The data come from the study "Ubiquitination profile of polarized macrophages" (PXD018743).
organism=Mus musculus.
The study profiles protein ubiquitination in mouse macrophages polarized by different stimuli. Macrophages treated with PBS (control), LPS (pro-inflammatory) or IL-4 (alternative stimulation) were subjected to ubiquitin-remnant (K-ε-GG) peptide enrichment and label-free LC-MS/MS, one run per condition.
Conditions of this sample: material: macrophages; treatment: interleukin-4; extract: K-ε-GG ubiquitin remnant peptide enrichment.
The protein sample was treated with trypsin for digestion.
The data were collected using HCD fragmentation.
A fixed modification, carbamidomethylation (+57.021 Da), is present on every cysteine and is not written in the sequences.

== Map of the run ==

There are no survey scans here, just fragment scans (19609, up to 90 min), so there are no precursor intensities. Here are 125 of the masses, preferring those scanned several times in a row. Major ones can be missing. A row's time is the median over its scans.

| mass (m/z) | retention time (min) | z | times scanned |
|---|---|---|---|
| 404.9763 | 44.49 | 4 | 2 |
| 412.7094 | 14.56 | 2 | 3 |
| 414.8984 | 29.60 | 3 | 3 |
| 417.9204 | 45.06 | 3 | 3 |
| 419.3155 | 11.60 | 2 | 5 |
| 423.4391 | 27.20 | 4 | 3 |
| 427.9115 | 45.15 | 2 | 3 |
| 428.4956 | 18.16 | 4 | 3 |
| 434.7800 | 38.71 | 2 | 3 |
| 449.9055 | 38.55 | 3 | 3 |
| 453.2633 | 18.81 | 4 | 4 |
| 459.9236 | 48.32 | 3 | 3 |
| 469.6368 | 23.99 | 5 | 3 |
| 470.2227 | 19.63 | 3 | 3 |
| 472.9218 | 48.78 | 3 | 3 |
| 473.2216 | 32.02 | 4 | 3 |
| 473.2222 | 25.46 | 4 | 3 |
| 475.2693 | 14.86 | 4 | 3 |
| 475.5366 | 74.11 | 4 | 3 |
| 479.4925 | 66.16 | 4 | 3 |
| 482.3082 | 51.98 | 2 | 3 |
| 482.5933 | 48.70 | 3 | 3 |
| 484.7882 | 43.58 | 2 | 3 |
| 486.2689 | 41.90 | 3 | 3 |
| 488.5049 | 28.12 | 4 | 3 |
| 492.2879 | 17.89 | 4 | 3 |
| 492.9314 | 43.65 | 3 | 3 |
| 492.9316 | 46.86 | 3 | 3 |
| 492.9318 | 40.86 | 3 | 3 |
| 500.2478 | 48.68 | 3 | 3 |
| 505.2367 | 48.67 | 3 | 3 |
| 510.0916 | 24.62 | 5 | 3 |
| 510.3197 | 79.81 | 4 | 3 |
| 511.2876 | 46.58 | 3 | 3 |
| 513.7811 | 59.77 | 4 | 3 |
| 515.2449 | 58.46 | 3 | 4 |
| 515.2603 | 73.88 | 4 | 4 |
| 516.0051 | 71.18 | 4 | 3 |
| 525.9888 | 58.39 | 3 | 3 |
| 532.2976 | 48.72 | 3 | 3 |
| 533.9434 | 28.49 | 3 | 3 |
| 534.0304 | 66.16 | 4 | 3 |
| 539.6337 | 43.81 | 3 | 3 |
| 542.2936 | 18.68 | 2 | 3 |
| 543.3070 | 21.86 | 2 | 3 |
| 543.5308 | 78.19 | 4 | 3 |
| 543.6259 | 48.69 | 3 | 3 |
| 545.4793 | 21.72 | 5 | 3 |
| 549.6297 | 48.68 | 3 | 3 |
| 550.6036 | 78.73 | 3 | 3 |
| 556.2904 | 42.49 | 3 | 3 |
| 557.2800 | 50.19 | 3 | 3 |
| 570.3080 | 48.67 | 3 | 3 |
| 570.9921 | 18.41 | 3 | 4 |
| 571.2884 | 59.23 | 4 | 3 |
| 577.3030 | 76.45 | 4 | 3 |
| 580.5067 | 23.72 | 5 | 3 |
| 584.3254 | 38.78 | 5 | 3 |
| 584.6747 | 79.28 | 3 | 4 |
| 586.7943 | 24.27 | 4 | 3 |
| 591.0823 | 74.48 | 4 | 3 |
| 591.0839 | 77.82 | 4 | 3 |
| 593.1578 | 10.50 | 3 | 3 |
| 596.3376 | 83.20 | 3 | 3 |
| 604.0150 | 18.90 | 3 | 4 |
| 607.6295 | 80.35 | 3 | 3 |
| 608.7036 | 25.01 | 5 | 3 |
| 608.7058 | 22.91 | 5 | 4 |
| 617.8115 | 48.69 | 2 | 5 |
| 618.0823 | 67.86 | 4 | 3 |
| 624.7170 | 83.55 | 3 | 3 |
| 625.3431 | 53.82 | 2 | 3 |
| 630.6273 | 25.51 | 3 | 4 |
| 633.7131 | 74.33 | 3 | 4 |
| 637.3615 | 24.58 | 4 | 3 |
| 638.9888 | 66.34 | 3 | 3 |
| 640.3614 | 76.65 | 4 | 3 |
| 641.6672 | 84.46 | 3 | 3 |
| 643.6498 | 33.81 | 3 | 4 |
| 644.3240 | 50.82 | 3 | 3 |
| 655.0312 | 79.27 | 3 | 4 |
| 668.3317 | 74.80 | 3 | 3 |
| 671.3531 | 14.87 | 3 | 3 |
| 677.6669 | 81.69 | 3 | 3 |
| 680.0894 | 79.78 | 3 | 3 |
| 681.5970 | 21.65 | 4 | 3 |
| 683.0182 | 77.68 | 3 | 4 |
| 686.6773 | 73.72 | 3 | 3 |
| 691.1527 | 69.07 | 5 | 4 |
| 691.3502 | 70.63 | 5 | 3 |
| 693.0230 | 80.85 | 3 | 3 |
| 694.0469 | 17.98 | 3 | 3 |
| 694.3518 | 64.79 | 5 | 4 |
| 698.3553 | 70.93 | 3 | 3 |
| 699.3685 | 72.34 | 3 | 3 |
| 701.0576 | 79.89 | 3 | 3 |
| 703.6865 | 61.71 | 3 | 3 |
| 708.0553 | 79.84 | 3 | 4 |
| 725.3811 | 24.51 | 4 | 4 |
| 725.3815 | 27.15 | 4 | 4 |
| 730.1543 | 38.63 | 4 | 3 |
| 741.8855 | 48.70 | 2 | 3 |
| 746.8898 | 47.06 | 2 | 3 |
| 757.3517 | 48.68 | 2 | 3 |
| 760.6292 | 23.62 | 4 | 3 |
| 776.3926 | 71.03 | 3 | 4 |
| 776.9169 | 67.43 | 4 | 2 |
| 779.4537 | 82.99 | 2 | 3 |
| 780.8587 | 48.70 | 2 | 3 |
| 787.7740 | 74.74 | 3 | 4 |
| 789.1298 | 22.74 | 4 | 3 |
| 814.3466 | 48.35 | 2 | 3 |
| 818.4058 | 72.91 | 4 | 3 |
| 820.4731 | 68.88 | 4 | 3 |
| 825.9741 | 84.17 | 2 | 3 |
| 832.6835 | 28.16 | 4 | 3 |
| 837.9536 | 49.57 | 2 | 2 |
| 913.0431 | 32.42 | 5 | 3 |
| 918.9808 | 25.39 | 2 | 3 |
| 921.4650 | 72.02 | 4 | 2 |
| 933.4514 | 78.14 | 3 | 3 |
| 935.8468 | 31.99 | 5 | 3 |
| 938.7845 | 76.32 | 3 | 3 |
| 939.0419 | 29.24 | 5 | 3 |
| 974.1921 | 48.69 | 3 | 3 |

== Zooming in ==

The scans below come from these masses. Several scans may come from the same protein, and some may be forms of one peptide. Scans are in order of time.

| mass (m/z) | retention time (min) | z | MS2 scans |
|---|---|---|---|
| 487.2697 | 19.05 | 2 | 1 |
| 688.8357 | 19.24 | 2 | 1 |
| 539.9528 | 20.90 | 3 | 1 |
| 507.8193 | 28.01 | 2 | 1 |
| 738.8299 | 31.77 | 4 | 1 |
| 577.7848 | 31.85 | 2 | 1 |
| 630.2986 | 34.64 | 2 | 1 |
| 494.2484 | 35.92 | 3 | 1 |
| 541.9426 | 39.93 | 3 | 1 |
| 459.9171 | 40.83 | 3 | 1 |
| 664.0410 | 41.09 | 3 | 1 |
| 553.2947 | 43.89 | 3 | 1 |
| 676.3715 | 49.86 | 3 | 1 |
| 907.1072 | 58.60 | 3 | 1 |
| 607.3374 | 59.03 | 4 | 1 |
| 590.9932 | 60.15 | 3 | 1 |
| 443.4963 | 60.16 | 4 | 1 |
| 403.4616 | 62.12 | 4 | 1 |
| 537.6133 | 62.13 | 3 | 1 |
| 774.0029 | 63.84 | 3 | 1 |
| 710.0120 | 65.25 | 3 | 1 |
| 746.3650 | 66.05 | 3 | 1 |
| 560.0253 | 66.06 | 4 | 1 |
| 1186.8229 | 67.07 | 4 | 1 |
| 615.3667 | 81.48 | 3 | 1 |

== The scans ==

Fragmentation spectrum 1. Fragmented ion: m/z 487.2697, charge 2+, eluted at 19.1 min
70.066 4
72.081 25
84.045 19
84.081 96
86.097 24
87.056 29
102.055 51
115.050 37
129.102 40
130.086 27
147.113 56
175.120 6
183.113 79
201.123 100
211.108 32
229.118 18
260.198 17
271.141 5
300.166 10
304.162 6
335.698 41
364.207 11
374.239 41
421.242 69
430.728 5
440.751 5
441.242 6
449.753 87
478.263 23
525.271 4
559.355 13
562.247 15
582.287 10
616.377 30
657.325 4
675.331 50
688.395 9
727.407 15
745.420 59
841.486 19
Peptide: EVEK[GG]NLK
Match confidence: secure, 99%
From: Bcl-2-related protein A1 (Bcl2a1b, Q497M6)
Annotation:
mz,ion
72.08,imm. V
84.05,imm. E-H2O
84.08,imm. K-NH3
86.10,imm. L/I
87.06,imm. N
102.06,a1
129.10,y1-H2O
130.09,y1-NH3
147.11,y1
201.12,a2
211.11,b2-H2O
229.12,b2
260.20,y2
364.21,y5-H2O++
374.24,y3
478.26,precursor-H2O++
582.29,b4-H2O
616.38,y4
727.41,y5-H2O
745.42,y5

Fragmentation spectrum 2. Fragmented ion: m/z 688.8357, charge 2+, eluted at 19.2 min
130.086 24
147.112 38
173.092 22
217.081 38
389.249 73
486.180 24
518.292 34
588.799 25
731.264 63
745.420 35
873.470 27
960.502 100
Peptide: EASESQNLEK[GG]K
Match confidence: probable, 95%
From: BRCA1-A complex subunit RAP80 (Uimc1, Q5U5Q9)
Annotation:
mz,ion
130.09,y1-NH3
147.11,y1
173.09,a2
217.08,int. SE
389.25,y2
486.18,b5-H2O
518.29,y3
588.80,y9++
745.42,y5
873.47,y6
960.50,y7

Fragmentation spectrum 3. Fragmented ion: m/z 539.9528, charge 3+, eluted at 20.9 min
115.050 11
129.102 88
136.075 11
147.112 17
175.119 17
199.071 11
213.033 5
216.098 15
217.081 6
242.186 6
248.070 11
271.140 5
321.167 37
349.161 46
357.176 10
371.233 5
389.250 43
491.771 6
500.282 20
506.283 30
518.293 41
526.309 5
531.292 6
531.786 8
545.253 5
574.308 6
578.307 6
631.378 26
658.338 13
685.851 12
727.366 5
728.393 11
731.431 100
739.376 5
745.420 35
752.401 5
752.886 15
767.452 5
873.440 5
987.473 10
Compared with scan 2, this peptide measures about 241.18 Da heavier. The peaks in common include scan 2's y1, y2, y3 and y5.
Peptide: IKEASESQNLEK[GG]K
Match confidence: secure, 99%
From: BRCA1-A complex subunit RAP80 (Uimc1, Q5U5Q9)
Annotation:
mz,ion
129.10,y1-H2O
147.11,y1
242.19,b2
357.18,int. NLE
371.23,b3
389.25,y2
500.28,y3-H2O
518.29,y3
631.38,y4
658.34,b6
727.37,b7-H2O
728.39,y5-NH3
745.42,y5
752.89,y12++
873.44,b8
987.47,b9

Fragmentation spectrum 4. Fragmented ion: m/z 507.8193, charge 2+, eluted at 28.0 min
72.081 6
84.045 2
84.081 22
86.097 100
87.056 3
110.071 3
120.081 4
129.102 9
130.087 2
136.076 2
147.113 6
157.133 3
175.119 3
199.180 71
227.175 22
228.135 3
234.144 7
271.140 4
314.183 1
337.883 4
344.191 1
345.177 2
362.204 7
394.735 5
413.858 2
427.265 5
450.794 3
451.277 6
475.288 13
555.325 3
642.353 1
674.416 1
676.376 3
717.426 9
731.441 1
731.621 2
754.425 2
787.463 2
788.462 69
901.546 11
Peptide: IIAK[GG]LQSK
Match confidence: secure, 99%
From: ATP-dependent RNA helicase DHX15 (Dhx15, O35286)
Annotation:
mz,ion
84.05,imm. Q-NH3
84.08,imm. K-NH3
86.10,imm. L/I
129.10,y1-H2O
130.09,y1-NH3
147.11,y1
199.18,a2
227.18,b2
234.14,y2
314.18,int. AK[GG]
344.19,y3-H2O
345.18,y3-NH3
362.20,y3
394.74,y6++
427.27,int. IAK[GG]
451.28,y7++
475.29,y4
555.33,int. AK[GG]LQ
717.43,y5
788.46,y6
901.55,y7

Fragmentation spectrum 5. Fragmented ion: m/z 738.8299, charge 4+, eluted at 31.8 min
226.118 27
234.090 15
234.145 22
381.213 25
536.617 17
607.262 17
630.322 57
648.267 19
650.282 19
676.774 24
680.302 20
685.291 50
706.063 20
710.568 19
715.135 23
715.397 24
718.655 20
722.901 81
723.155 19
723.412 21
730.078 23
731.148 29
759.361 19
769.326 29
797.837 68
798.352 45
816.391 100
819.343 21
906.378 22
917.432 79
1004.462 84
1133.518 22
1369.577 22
Peptide: CTGHLAEHTQCGK[GG]PQESTGSGYAFSK
Match confidence: probable, 90%
From: BRCA1-A complex subunit RAP80 (Uimc1, Q5U5Q9)
Annotation:
mz,ion
226.12,int. PQ
234.09,a2
234.15,y2
381.21,y3
607.26,b15+++
648.27,b11++
650.28,b16+++
676.77,b12++
759.36,y7
769.33,b7
797.84,b13++
816.39,y8
906.38,b8
917.43,y9
1004.46,y10
1133.52,y11

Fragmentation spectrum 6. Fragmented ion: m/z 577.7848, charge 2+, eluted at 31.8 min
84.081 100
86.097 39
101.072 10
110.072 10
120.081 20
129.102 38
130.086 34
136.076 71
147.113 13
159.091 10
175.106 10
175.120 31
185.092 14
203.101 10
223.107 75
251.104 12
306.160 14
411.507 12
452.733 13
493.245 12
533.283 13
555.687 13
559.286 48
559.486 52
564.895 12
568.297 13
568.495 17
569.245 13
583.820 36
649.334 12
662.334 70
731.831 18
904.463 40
Peptide: SYK[GG]ENIMR
Match confidence: secure, 99%
From: UDP-glucuronosyltransferase 1A7 (Ugt1a7, Q6ZQM8) (or a close relative)
Annotation:
mz,ion
86.10,imm. L/I
136.08,imm. Y
175.12,y1
223.11,a2
251.10,b2
306.16,y2
452.73,y6++
493.25,b3
533.28,y4
662.33,y5
904.46,y6

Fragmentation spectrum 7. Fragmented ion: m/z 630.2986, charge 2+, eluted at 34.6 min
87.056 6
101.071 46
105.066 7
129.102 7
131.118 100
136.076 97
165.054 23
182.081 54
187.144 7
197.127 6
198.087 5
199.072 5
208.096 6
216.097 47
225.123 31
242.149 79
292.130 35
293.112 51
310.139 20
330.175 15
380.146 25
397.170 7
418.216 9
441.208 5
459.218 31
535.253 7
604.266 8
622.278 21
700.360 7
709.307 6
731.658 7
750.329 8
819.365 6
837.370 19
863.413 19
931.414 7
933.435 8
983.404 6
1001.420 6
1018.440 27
Peptide: LQSK[GG]EYSQY
Match confidence: secure, 99%
From: ATP-dependent RNA helicase DHX15 (Dhx15, O35286)
Annotation:
mz,ion
101.07,imm. Q
136.08,imm. Y
182.08,y1
198.09,int. QS-H2O
216.10,int. QS
225.12,b2-NH3
242.15,b2
292.13,y2-H2O
293.11,y2-NH3
310.14,y2
330.18,int. SK[GG]
380.15,y3-NH3
397.17,y3
441.21,int. SK[GG]E-H2O
459.22,int. SK[GG]E
535.25,int. K[GG]EY
622.28,int. SK[GG]EY
700.36,b5
931.41,y6
933.44,b7-NH3
1001.42,y7-NH3
1018.44,y7

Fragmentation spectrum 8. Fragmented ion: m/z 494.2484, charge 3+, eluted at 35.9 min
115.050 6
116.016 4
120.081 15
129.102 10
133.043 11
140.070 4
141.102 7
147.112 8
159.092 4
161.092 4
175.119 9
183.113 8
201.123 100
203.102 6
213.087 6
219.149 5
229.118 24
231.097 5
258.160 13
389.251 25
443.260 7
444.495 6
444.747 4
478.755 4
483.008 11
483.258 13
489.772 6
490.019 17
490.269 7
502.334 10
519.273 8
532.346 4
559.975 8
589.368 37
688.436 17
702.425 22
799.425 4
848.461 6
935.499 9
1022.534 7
Peptide: DLETSSCVSIK[GG]K
Match confidence: secure, 99%
From: BRCA1-A complex subunit RAP80 (Uimc1, Q5U5Q9)
Annotation:
mz,ion
129.10,y1-H2O
133.04,imm. C(cam)
147.11,y1
201.12,a2
203.10,int. ET-CO
213.09,int. ET-H2O
229.12,b2
231.10,int. ET
389.25,y2
443.26,int. SIK[GG]
502.33,y3
589.37,y4
688.44,y5
848.46,y6
935.50,y7
1022.53,y8

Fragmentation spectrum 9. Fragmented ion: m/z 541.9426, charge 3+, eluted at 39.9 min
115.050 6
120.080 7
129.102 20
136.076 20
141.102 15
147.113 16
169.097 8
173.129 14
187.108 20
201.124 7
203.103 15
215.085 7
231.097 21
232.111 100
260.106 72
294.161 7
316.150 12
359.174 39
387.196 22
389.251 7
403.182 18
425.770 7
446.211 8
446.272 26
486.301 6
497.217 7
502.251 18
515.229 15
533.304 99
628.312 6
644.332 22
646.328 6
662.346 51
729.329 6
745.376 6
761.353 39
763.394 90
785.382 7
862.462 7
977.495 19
Peptide: CVVSSLDVTESGK[GG]K as its M+1 isotope
Match confidence: secure, 99%
From: Protein RRP5 homolog (Pdcd11, Q6NS46)
Annotation:
mz,ion
129.10,y1-H2O
147.11,y1
169.10,int. VS-H2O
173.13,int. SL-CO
187.11,int. VS
201.12,int. SL
203.10,int. TE-CO
231.10,int. TE
232.11,a2
260.11,b2
316.15,int. SLD
359.17,b3
387.20,int. SGK[GG]
389.25,y2
403.18,int. SSLD
446.21,b4
446.27,y3
515.23,b5-H2O
533.30,y4
628.31,b6-H2O
644.33,y5-H2O
646.33,b6
662.35,y5
745.38,y6-H2O
761.35,b7
763.39,y6
862.46,y7
977.50,y8

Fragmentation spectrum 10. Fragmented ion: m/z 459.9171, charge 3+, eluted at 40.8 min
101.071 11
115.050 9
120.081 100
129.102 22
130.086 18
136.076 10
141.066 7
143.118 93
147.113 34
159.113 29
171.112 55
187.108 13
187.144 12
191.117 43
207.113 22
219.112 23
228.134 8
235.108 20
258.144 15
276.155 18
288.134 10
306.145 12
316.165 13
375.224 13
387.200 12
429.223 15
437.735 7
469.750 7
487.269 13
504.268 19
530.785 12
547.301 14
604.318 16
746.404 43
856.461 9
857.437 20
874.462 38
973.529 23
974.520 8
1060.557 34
Peptide: VAFSVQK[GG]EVEK
Match confidence: secure, 99%
From: Bcl-2-related protein A1 (Bcl2a1b, Q497M6)
Annotation:
mz,ion
101.07,imm. Q
120.08,imm. F
129.10,y1-H2O
130.09,y1-NH3
143.12,a2
147.11,y1
159.11,int. SV-CO
171.11,b2
187.11,int. SV
191.12,int. AF-CO
207.11,int. FS-CO
219.11,int. AF
228.13,int. VQ
235.11,int. FS
258.14,y2-H2O
276.16,y2
288.13,int. AFS-H2O
306.15,int. AFS
375.22,y3
387.20,b4-H2O
487.27,y7++
504.27,y4
530.79,y8++
604.32,y9++
746.40,y5
856.46,b7-H2O
973.53,y7
1060.56,y8

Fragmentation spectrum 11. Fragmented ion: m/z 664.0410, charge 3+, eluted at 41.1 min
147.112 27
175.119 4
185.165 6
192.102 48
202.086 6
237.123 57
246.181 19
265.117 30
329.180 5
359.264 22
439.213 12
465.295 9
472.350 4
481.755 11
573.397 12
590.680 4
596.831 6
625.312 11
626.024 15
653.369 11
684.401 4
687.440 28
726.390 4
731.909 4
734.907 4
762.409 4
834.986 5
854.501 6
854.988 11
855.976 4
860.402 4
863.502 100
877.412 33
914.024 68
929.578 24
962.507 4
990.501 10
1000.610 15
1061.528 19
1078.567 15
Peptide: YTGTRPSNLAK[GG]NTILVK
Match confidence: secure, 99%
From: UDP-glucuronosyltransferase 1A7 (Ugt1a7, Q6ZQM8) (or a close relative)
Annotation:
mz,ion
147.11,y1
237.12,a2
246.18,y2
265.12,b2
329.18,int. NTI
359.26,y3
439.21,b8++
465.30,y7++
472.35,y4
573.40,y5
687.44,y6
834.99,y14++
854.50,y15-H2O++
854.99,y15-NH3++
863.50,y15++
877.41,b8
914.02,y16++
929.58,y7
962.51,a9
990.50,b9
1000.61,y8
1061.53,b10

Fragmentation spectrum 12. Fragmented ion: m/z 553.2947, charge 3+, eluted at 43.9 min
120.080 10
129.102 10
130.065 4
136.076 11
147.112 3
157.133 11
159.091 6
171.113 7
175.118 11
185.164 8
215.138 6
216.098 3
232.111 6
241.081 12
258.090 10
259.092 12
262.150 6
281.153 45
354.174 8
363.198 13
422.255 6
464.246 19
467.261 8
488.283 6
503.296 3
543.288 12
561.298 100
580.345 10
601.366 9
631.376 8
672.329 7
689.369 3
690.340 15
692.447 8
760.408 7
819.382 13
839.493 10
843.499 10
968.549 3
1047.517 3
Peptide: QK[GG]LLLEEEPTTSR
Match confidence: secure, 99%
From: BRCA1-A complex subunit RAP80 (Uimc1, Q5U5Q9)
Annotation:
mz,ion
175.12,y1
241.08,int. EE-H2O
259.09,int. EE
262.15,y2
281.15,y5++
354.17,b2-NH3
363.20,y3
464.25,y4
467.26,b3-NH3
543.29,y5-H2O
561.30,y5
580.35,b4-NH3
672.33,y6-H2O
690.34,y6
692.45,b5-H2O
819.38,y7
839.49,b6

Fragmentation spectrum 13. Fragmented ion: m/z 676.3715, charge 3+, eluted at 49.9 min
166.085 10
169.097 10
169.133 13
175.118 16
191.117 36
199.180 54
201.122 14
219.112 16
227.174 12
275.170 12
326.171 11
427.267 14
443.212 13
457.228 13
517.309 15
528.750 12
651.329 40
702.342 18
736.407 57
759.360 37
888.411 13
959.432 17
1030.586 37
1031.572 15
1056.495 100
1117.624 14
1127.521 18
Peptide: ILDDVPVGTSPTTTLK[GG]AGK
Match confidence: probable, 90%
From: Protein RRP5 homolog (Pdcd11, Q6NS46)
Annotation:
mz,ion
199.18,a2
227.17,b2
275.17,y3
427.27,int. LK[GG]A
443.21,int. LDDV
457.23,b4
517.31,y4
736.41,y14++
1030.59,y9
1117.62,y10

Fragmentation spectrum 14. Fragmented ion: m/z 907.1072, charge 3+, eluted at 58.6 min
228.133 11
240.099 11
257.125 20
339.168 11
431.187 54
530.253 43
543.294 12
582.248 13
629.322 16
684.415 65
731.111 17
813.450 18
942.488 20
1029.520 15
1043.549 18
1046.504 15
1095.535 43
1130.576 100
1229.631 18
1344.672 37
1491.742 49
Peptide: SSQQVVEQDNLFDVSTEEGPIK[GG]R
Match confidence: secure, 99%
From: Protein RRP5 homolog (Pdcd11, Q6NS46)
Annotation:
mz,ion
228.13,int. QV
257.13,int. QQ
431.19,b4
530.25,b5
629.32,b6
684.42,y5
813.45,y6
942.49,y7
1043.55,y8
1095.54,y18++
1130.58,y9
1229.63,y10
1344.67,y11
1491.74,y12

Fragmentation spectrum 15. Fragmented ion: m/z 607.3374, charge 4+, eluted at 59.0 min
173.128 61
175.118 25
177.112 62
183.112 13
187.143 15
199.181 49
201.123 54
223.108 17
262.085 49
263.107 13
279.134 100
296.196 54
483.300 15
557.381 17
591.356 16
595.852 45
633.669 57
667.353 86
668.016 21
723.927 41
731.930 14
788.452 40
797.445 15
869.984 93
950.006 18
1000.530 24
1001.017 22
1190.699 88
Peptide: LSLITCYEGAKPGLQTHGVIIR
Match confidence: probable, 90%
From: Protein RRP5 homolog (Pdcd11, Q6NS46)
Annotation:
mz,ion
173.13,a2
175.12,y1
183.11,b2-H2O
201.12,b2
262.09,int. TC
296.20,b3-H2O
557.38,y5
595.85,y11++
633.67,y17+++
667.35,b12++
723.93,y14++
788.45,y15++
869.98,y16++
950.01,y17++
1000.53,y18++
1190.70,y11

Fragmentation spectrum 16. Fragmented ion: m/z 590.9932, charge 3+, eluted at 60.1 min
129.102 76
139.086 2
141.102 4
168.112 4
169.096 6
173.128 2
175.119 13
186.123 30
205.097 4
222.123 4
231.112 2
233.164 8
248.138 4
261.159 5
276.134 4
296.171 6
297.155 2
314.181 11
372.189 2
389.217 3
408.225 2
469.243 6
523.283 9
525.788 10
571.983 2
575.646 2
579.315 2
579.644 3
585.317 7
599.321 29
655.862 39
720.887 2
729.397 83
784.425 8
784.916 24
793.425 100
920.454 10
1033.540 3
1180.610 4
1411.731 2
Peptide: GKQFLFLSINRYER
Match confidence: secure, 99%
From: Alpha-1,3/1,6-mannosyltransferase ALG2 (Alg2, Q9DBE8)
Annotation:
mz,ion
168.11,b2-H2O
169.10,b2-NH3
175.12,y1
186.12,b2
222.12,b4-H2O++
233.16,int. FL-CO
248.14,int. QF-CO
261.16,int. FL
276.13,int. QF
296.17,b3-H2O
297.16,b3-NH3
314.18,b3
389.22,int. QFL
408.23,int. FLF
469.24,y7++
525.79,y8++
571.98,y13+++
585.32,precursor-NH3+++
599.32,y9++
655.86,y10++
720.89,y11-NH3++
729.40,y11++
784.43,y12-H2O++
784.92,y12-NH3++
793.43,y12++
920.45,y7-NH3
1033.54,y8-NH3
1180.61,y9-NH3

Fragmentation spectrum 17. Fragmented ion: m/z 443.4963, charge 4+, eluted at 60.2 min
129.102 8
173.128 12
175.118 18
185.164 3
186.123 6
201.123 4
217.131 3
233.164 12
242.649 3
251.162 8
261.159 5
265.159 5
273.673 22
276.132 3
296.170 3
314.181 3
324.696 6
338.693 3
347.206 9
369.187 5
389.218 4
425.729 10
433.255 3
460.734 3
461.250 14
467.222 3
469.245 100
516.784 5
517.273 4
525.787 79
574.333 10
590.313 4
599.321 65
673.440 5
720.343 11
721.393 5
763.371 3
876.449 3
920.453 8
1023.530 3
Same neutral mass as scan 16, at another charge and at about the same time. The peaks in common include that scan's b2, b3, y1, y7++, y8++ and y9++.
Peptide: GKQFLFLSINRYER
Match confidence: secure, 99%
From: Alpha-1,3/1,6-mannosyltransferase ALG2 (Alg2, Q9DBE8)
Annotation:
mz,ion
173.13,int. LS-CO
175.12,y1
186.12,b2
201.12,int. LS
233.16,int. FL-CO
261.16,int. FL
276.13,int. QF
296.17,b3-H2O
314.18,b3
369.19,y5++
389.22,int. QFL
425.73,y6++
433.26,a4
460.73,y7-NH3++
461.25,b4
467.22,y3
469.25,y7++
516.78,y8-H2O++
517.27,y8-NH3++
525.79,y8++
574.33,b5
590.31,y9-H2O++
599.32,y9++
720.34,y5-NH3
920.45,y7-NH3

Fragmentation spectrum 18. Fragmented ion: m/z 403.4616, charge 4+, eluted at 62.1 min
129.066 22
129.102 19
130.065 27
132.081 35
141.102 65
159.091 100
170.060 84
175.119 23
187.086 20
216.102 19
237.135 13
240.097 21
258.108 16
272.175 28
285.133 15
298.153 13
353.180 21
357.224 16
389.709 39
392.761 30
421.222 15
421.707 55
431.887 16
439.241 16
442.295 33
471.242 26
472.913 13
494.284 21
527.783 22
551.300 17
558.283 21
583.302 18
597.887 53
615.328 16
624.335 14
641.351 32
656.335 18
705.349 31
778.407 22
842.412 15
Peptide: LWEQLVHFHVM[Oxidation]R
Match confidence: secure, 99%
From: Proteasome assembly chaperone 4 (Psmg4, P0C7N9)
Annotation:
mz,ion
159.09,imm. W
175.12,y1
272.18,a2
353.18,y5++
357.22,y3-CH4SO
389.71,y6-CH4SO++
421.22,y3
421.71,y6++
439.24,y7-CH4SO++
471.24,y7++
494.28,y4-CH4SO
527.78,y8++
558.28,y4
583.30,y9-NH3++
624.34,y10-CH4SO++
641.35,y5-CH4SO
656.34,y10++
705.35,y5
778.41,y6-CH4SO
842.41,y6

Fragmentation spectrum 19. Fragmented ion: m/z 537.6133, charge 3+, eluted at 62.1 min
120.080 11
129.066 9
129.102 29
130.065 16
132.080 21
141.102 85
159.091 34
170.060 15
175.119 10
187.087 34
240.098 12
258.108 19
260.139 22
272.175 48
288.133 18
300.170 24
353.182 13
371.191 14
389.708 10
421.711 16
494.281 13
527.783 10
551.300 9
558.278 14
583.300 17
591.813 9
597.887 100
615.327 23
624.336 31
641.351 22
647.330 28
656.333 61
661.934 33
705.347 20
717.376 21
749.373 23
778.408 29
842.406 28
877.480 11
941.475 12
The same neutral mass as scan 18, in a different charge state and at about the same time. Shared peaks include scan 18's y1, y4, y5, y5++, y6, y6++, y8++ and y10++.
Peptide: LWEQLVHFHVM[Oxidation]R
Match confidence: secure, 99%
From: Proteasome assembly chaperone 4 (Psmg4, P0C7N9)
Annotation:
mz,ion
120.08,imm. F
159.09,imm. W
175.12,y1
272.18,a2
300.17,b2
353.18,y5++
371.19,int. EQL
389.71,y6-CH4SO++
421.71,y6++
494.28,y4-CH4SO
527.78,y8++
558.28,y4
583.30,y9-NH3++
591.81,y9++
624.34,y10-CH4SO++
641.35,y5-CH4SO
647.33,y10-H2O++
656.33,y10++
705.35,y5
717.38,y11-CH4SO++
749.37,y11++
778.41,y6-CH4SO
842.41,y6
877.48,y7-CH4SO
941.48,y7

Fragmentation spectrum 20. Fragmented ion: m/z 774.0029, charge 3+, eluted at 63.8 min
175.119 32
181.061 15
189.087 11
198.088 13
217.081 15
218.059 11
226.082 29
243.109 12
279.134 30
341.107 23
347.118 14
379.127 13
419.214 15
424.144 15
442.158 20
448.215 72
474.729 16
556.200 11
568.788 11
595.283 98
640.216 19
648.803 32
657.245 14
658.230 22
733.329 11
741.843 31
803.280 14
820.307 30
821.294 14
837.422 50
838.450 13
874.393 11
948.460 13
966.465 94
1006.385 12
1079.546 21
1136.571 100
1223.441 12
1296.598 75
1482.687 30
Peptide: QNDTDTYWCGIEK[GG]FGTDR
Match confidence: secure, 99%
From: CMRF35-like molecule 7 (Cd300lb, Q3U497)
Annotation:
mz,ion
175.12,y1
189.09,int. DT-CO
217.08,int. DT
218.06,int. CG
226.08,b2-NH3
243.11,b2
341.11,b3-NH3
347.12,int. WC
419.21,y6++
442.16,b4-NH3
448.22,y4
474.73,y7-H2O++
556.20,b5-H2O
568.79,y9++
595.28,y5
648.80,y10++
657.25,b6-H2O
658.23,b6-NH3
733.33,y11-NH3++
741.84,y11++
820.31,b7-H2O
821.29,b7-NH3
837.42,y6
948.46,y7-H2O
966.47,y7
1006.39,b8-H2O
1079.55,y8
1136.57,y9
1223.44,b10-H2O
1296.60,y10
1482.69,y11

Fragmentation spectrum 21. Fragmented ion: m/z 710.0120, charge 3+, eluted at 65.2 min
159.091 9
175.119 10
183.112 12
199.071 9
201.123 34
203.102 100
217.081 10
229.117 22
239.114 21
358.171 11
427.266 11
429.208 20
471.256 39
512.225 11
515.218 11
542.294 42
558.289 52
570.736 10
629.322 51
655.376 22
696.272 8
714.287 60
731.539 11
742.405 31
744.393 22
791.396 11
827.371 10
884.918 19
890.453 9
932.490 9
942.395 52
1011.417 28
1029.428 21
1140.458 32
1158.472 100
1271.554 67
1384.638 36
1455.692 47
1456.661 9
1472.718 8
Peptide: HTLCSDLDSELLAK[GG]DISP
Match confidence: secure, 99%
From: CMRF35-like molecule 7 (Cd300lb, Q3U497)
Annotation:
mz,ion
183.11,int. IS-H2O
199.07,int. SE-H2O
201.12,int. IS
203.10,y2
217.08,int. SE
229.12,int. DL
239.11,b2
358.17,int. K[GG]D
427.27,int. LAK[GG]
429.21,int. AK[GG]D
471.26,int. K[GG]DI
512.23,b4
515.22,b9++
542.29,int. LAK[GG]D
558.29,int. K[GG]DIS
570.74,b10-H2O++
696.27,b6-H2O
714.29,b6
744.39,y6
827.37,b7
942.40,b8
1011.42,b9-H2O
1029.43,b9
1140.46,b10-H2O
1158.47,b10
1271.55,b11
1384.64,b12

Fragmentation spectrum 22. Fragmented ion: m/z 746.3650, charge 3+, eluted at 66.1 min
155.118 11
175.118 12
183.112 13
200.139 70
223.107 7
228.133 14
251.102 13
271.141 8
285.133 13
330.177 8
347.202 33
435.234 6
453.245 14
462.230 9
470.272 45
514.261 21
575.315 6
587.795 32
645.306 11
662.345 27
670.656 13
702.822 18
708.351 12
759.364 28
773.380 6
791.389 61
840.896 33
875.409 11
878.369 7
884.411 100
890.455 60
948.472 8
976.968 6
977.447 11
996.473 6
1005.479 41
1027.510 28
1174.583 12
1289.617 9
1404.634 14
Peptide: NLK[GG]SYLDDFHVESIDTAR
Match confidence: secure, 99%
From: Bcl-2-related protein A1 (Bcl2a1b, Q497M6)
Annotation:
mz,ion
175.12,y1
200.14,a2
223.11,y4-NH3++
228.13,b2
251.10,int. SY
285.13,int. FH
330.18,y3-NH3
347.20,y3
453.25,b3-NH3
462.23,y4
470.27,b3
514.26,y9++
575.32,y5
587.80,y10++
645.31,y11++
662.35,y6
670.66,y16+++
702.82,y12++
708.35,y17+++
759.36,y13++
773.38,y7-H2O
791.39,y7
840.90,y14++
875.41,y15-H2O++
884.41,y15++
890.46,y8
948.47,b7
996.47,b16++
1005.48,y16++
1027.51,y9
1174.58,y10
1289.62,y11
1404.63,y12

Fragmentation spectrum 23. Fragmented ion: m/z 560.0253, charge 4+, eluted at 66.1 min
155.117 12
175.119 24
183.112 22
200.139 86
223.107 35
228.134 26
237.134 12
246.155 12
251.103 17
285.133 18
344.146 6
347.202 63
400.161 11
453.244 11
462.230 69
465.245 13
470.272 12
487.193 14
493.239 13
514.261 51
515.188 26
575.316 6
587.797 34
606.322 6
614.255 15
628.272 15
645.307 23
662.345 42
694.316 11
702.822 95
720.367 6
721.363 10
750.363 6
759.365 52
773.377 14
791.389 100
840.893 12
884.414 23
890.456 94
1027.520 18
The same neutral mass as scan 22, in a different charge state and at about the same time. Recurring here: that scan's y9, y9++, y10++, y11++, y12++, y13++, y14++ and y15++.
Peptide: NLK[GG]SYLDDFHVESIDTAR
Match confidence: secure, 99%
From: Bcl-2-related protein A1 (Bcl2a1b, Q497M6)
Annotation:
mz,ion
175.12,y1
200.14,a2
223.11,y4-NH3++
228.13,b2
237.13,int. HV
246.16,y2
251.10,int. SY
285.13,int. FH
344.15,int. LDD
347.20,y3
400.16,int. DFH
453.24,b3-NH3
462.23,y4
470.27,b3
493.24,int. K[GG]SY
514.26,y9++
515.19,int. DDFH
575.32,y5
587.80,y10++
606.32,int. LK[GG]SY
645.31,y11++
662.35,y6
702.82,y12++
720.37,b5
750.36,y13-H2O++
759.37,y13++
773.38,y7-H2O
791.39,y7
840.89,y14++
884.41,y15++
890.46,y8
1027.52,y9

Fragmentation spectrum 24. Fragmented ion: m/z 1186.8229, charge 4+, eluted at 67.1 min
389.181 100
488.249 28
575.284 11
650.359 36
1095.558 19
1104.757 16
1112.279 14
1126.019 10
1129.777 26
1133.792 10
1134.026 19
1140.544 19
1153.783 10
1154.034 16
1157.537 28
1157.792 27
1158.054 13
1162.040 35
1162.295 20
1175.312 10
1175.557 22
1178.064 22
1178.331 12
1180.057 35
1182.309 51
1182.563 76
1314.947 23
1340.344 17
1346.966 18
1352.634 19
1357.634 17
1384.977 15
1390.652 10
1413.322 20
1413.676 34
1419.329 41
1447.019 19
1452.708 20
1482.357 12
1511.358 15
Peptide: no peptide assigned

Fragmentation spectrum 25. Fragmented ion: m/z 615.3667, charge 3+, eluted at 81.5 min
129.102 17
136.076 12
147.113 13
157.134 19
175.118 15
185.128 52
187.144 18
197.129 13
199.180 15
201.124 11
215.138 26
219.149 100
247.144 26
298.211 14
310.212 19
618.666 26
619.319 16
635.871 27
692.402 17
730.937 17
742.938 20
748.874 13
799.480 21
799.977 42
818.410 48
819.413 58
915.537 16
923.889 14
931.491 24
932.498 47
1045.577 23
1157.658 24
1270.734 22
Peptide: FVLTILELSVRPSELK
Match confidence: probable, 90%
From: Protein RRP5 homolog (Pdcd11, Q6NS46)
Annotation:
mz,ion
129.10,y1-H2O
147.11,y1
219.15,a2
247.14,b2
635.87,y11++
742.94,y13++
799.48,y14++
915.54,y8
1157.66,y10
1270.73,y11

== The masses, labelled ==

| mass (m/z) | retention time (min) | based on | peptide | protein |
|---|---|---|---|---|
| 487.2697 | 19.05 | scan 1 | EVEK[GG]NLK | Bcl2a1b |
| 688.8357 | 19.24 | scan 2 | EASESQNLEK[GG]K | Uimc1 |
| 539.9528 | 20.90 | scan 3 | IKEASESQNLEK[GG]K | Uimc1 |
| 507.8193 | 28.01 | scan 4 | IIAK[GG]LQSK | Dhx15 |
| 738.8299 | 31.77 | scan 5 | CTGHLAEHTQCGK[GG]PQESTGSGYAFSK | Uimc1 |
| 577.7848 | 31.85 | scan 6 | SYK[GG]ENIMR | Ugt1a7 (or a close relative) |
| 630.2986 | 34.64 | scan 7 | LQSK[GG]EYSQY | Dhx15 |
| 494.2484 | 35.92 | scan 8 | DLETSSCVSIK[GG]K | Uimc1 |
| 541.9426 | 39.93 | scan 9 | CVVSSLDVTESGK[GG]K as its M+1 isotope | Pdcd11 |
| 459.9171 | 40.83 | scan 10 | VAFSVQK[GG]EVEK | Bcl2a1b |
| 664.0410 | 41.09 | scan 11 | YTGTRPSNLAK[GG]NTILVK | Ugt1a7 (or a close relative) |
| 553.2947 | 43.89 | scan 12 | QK[GG]LLLEEEPTTSR | Uimc1 |
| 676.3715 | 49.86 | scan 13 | ILDDVPVGTSPTTTLK[GG]AGK | Pdcd11 |
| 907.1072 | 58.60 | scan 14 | SSQQVVEQDNLFDVSTEEGPIK[GG]R | Pdcd11 |
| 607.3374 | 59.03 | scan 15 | LSLITCYEGAKPGLQTHGVIIR | Pdcd11 |
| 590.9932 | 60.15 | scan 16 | GKQFLFLSINRYER | Alg2 |
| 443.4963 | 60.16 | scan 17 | GKQFLFLSINRYER | Alg2 |
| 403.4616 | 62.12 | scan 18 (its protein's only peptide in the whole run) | LWEQLVHFHVM[Oxidation]R | Psmg4 (rests on one peptide) |
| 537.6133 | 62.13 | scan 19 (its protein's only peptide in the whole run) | LWEQLVHFHVM[Oxidation]R | Psmg4 (rests on one peptide) |
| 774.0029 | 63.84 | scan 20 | QNDTDTYWCGIEK[GG]FGTDR | Cd300lb |
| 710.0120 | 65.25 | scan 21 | HTLCSDLDSELLAK[GG]DISP | Cd300lb |
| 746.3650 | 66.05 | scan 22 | NLK[GG]SYLDDFHVESIDTAR | Bcl2a1b |
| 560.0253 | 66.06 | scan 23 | NLK[GG]SYLDDFHVESIDTAR | Bcl2a1b |
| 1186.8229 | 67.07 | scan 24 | unknown | - |
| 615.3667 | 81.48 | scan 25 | FVLTILELSVRPSELK | Pdcd11 |

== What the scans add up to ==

- Scans 1, 10, 22 and 23: 3 peptides of Bcl-2-related protein A1 (Bcl2a1b, Q497M6). These scans cover residues 40-68 of its 172 residues.
- Scans 2, 3, 5, 8 and 12: 5 peptides of BRCA1-A complex subunit RAP80 (Uimc1, Q5U5Q9). These scans cover residues 8-32, 220-245 and 386-398 of its 727 residues.
- Scans 4 and 7: 2 peptides of ATP-dependent RNA helicase DHX15 (Dhx15, O35286). These scans cover residues 783-795 of its 795 residues.
- Scans 6 and 11: 2 peptides of UDP-glucuronosyltransferase 1A7 (Ugt1a7, Q6ZQM8). These scans cover residues 335-351 and 433-440 of its 531 residues. Each could also come from a close relative.
- Scans 9, 13, 14, 15 and 25: 5 peptides of Protein RRP5 homolog (Pdcd11, Q6NS46). These scans cover residues 22-44, 151-164, 530-551, 1079-1097 and 1122-1137 of its 1862 residues.
- Scans 20 and 21: 2 peptides of CMRF35-like molecule 7 (Cd300lb, Q3U497). These scans cover residues 96-113 and 192-209 of its 209 residues.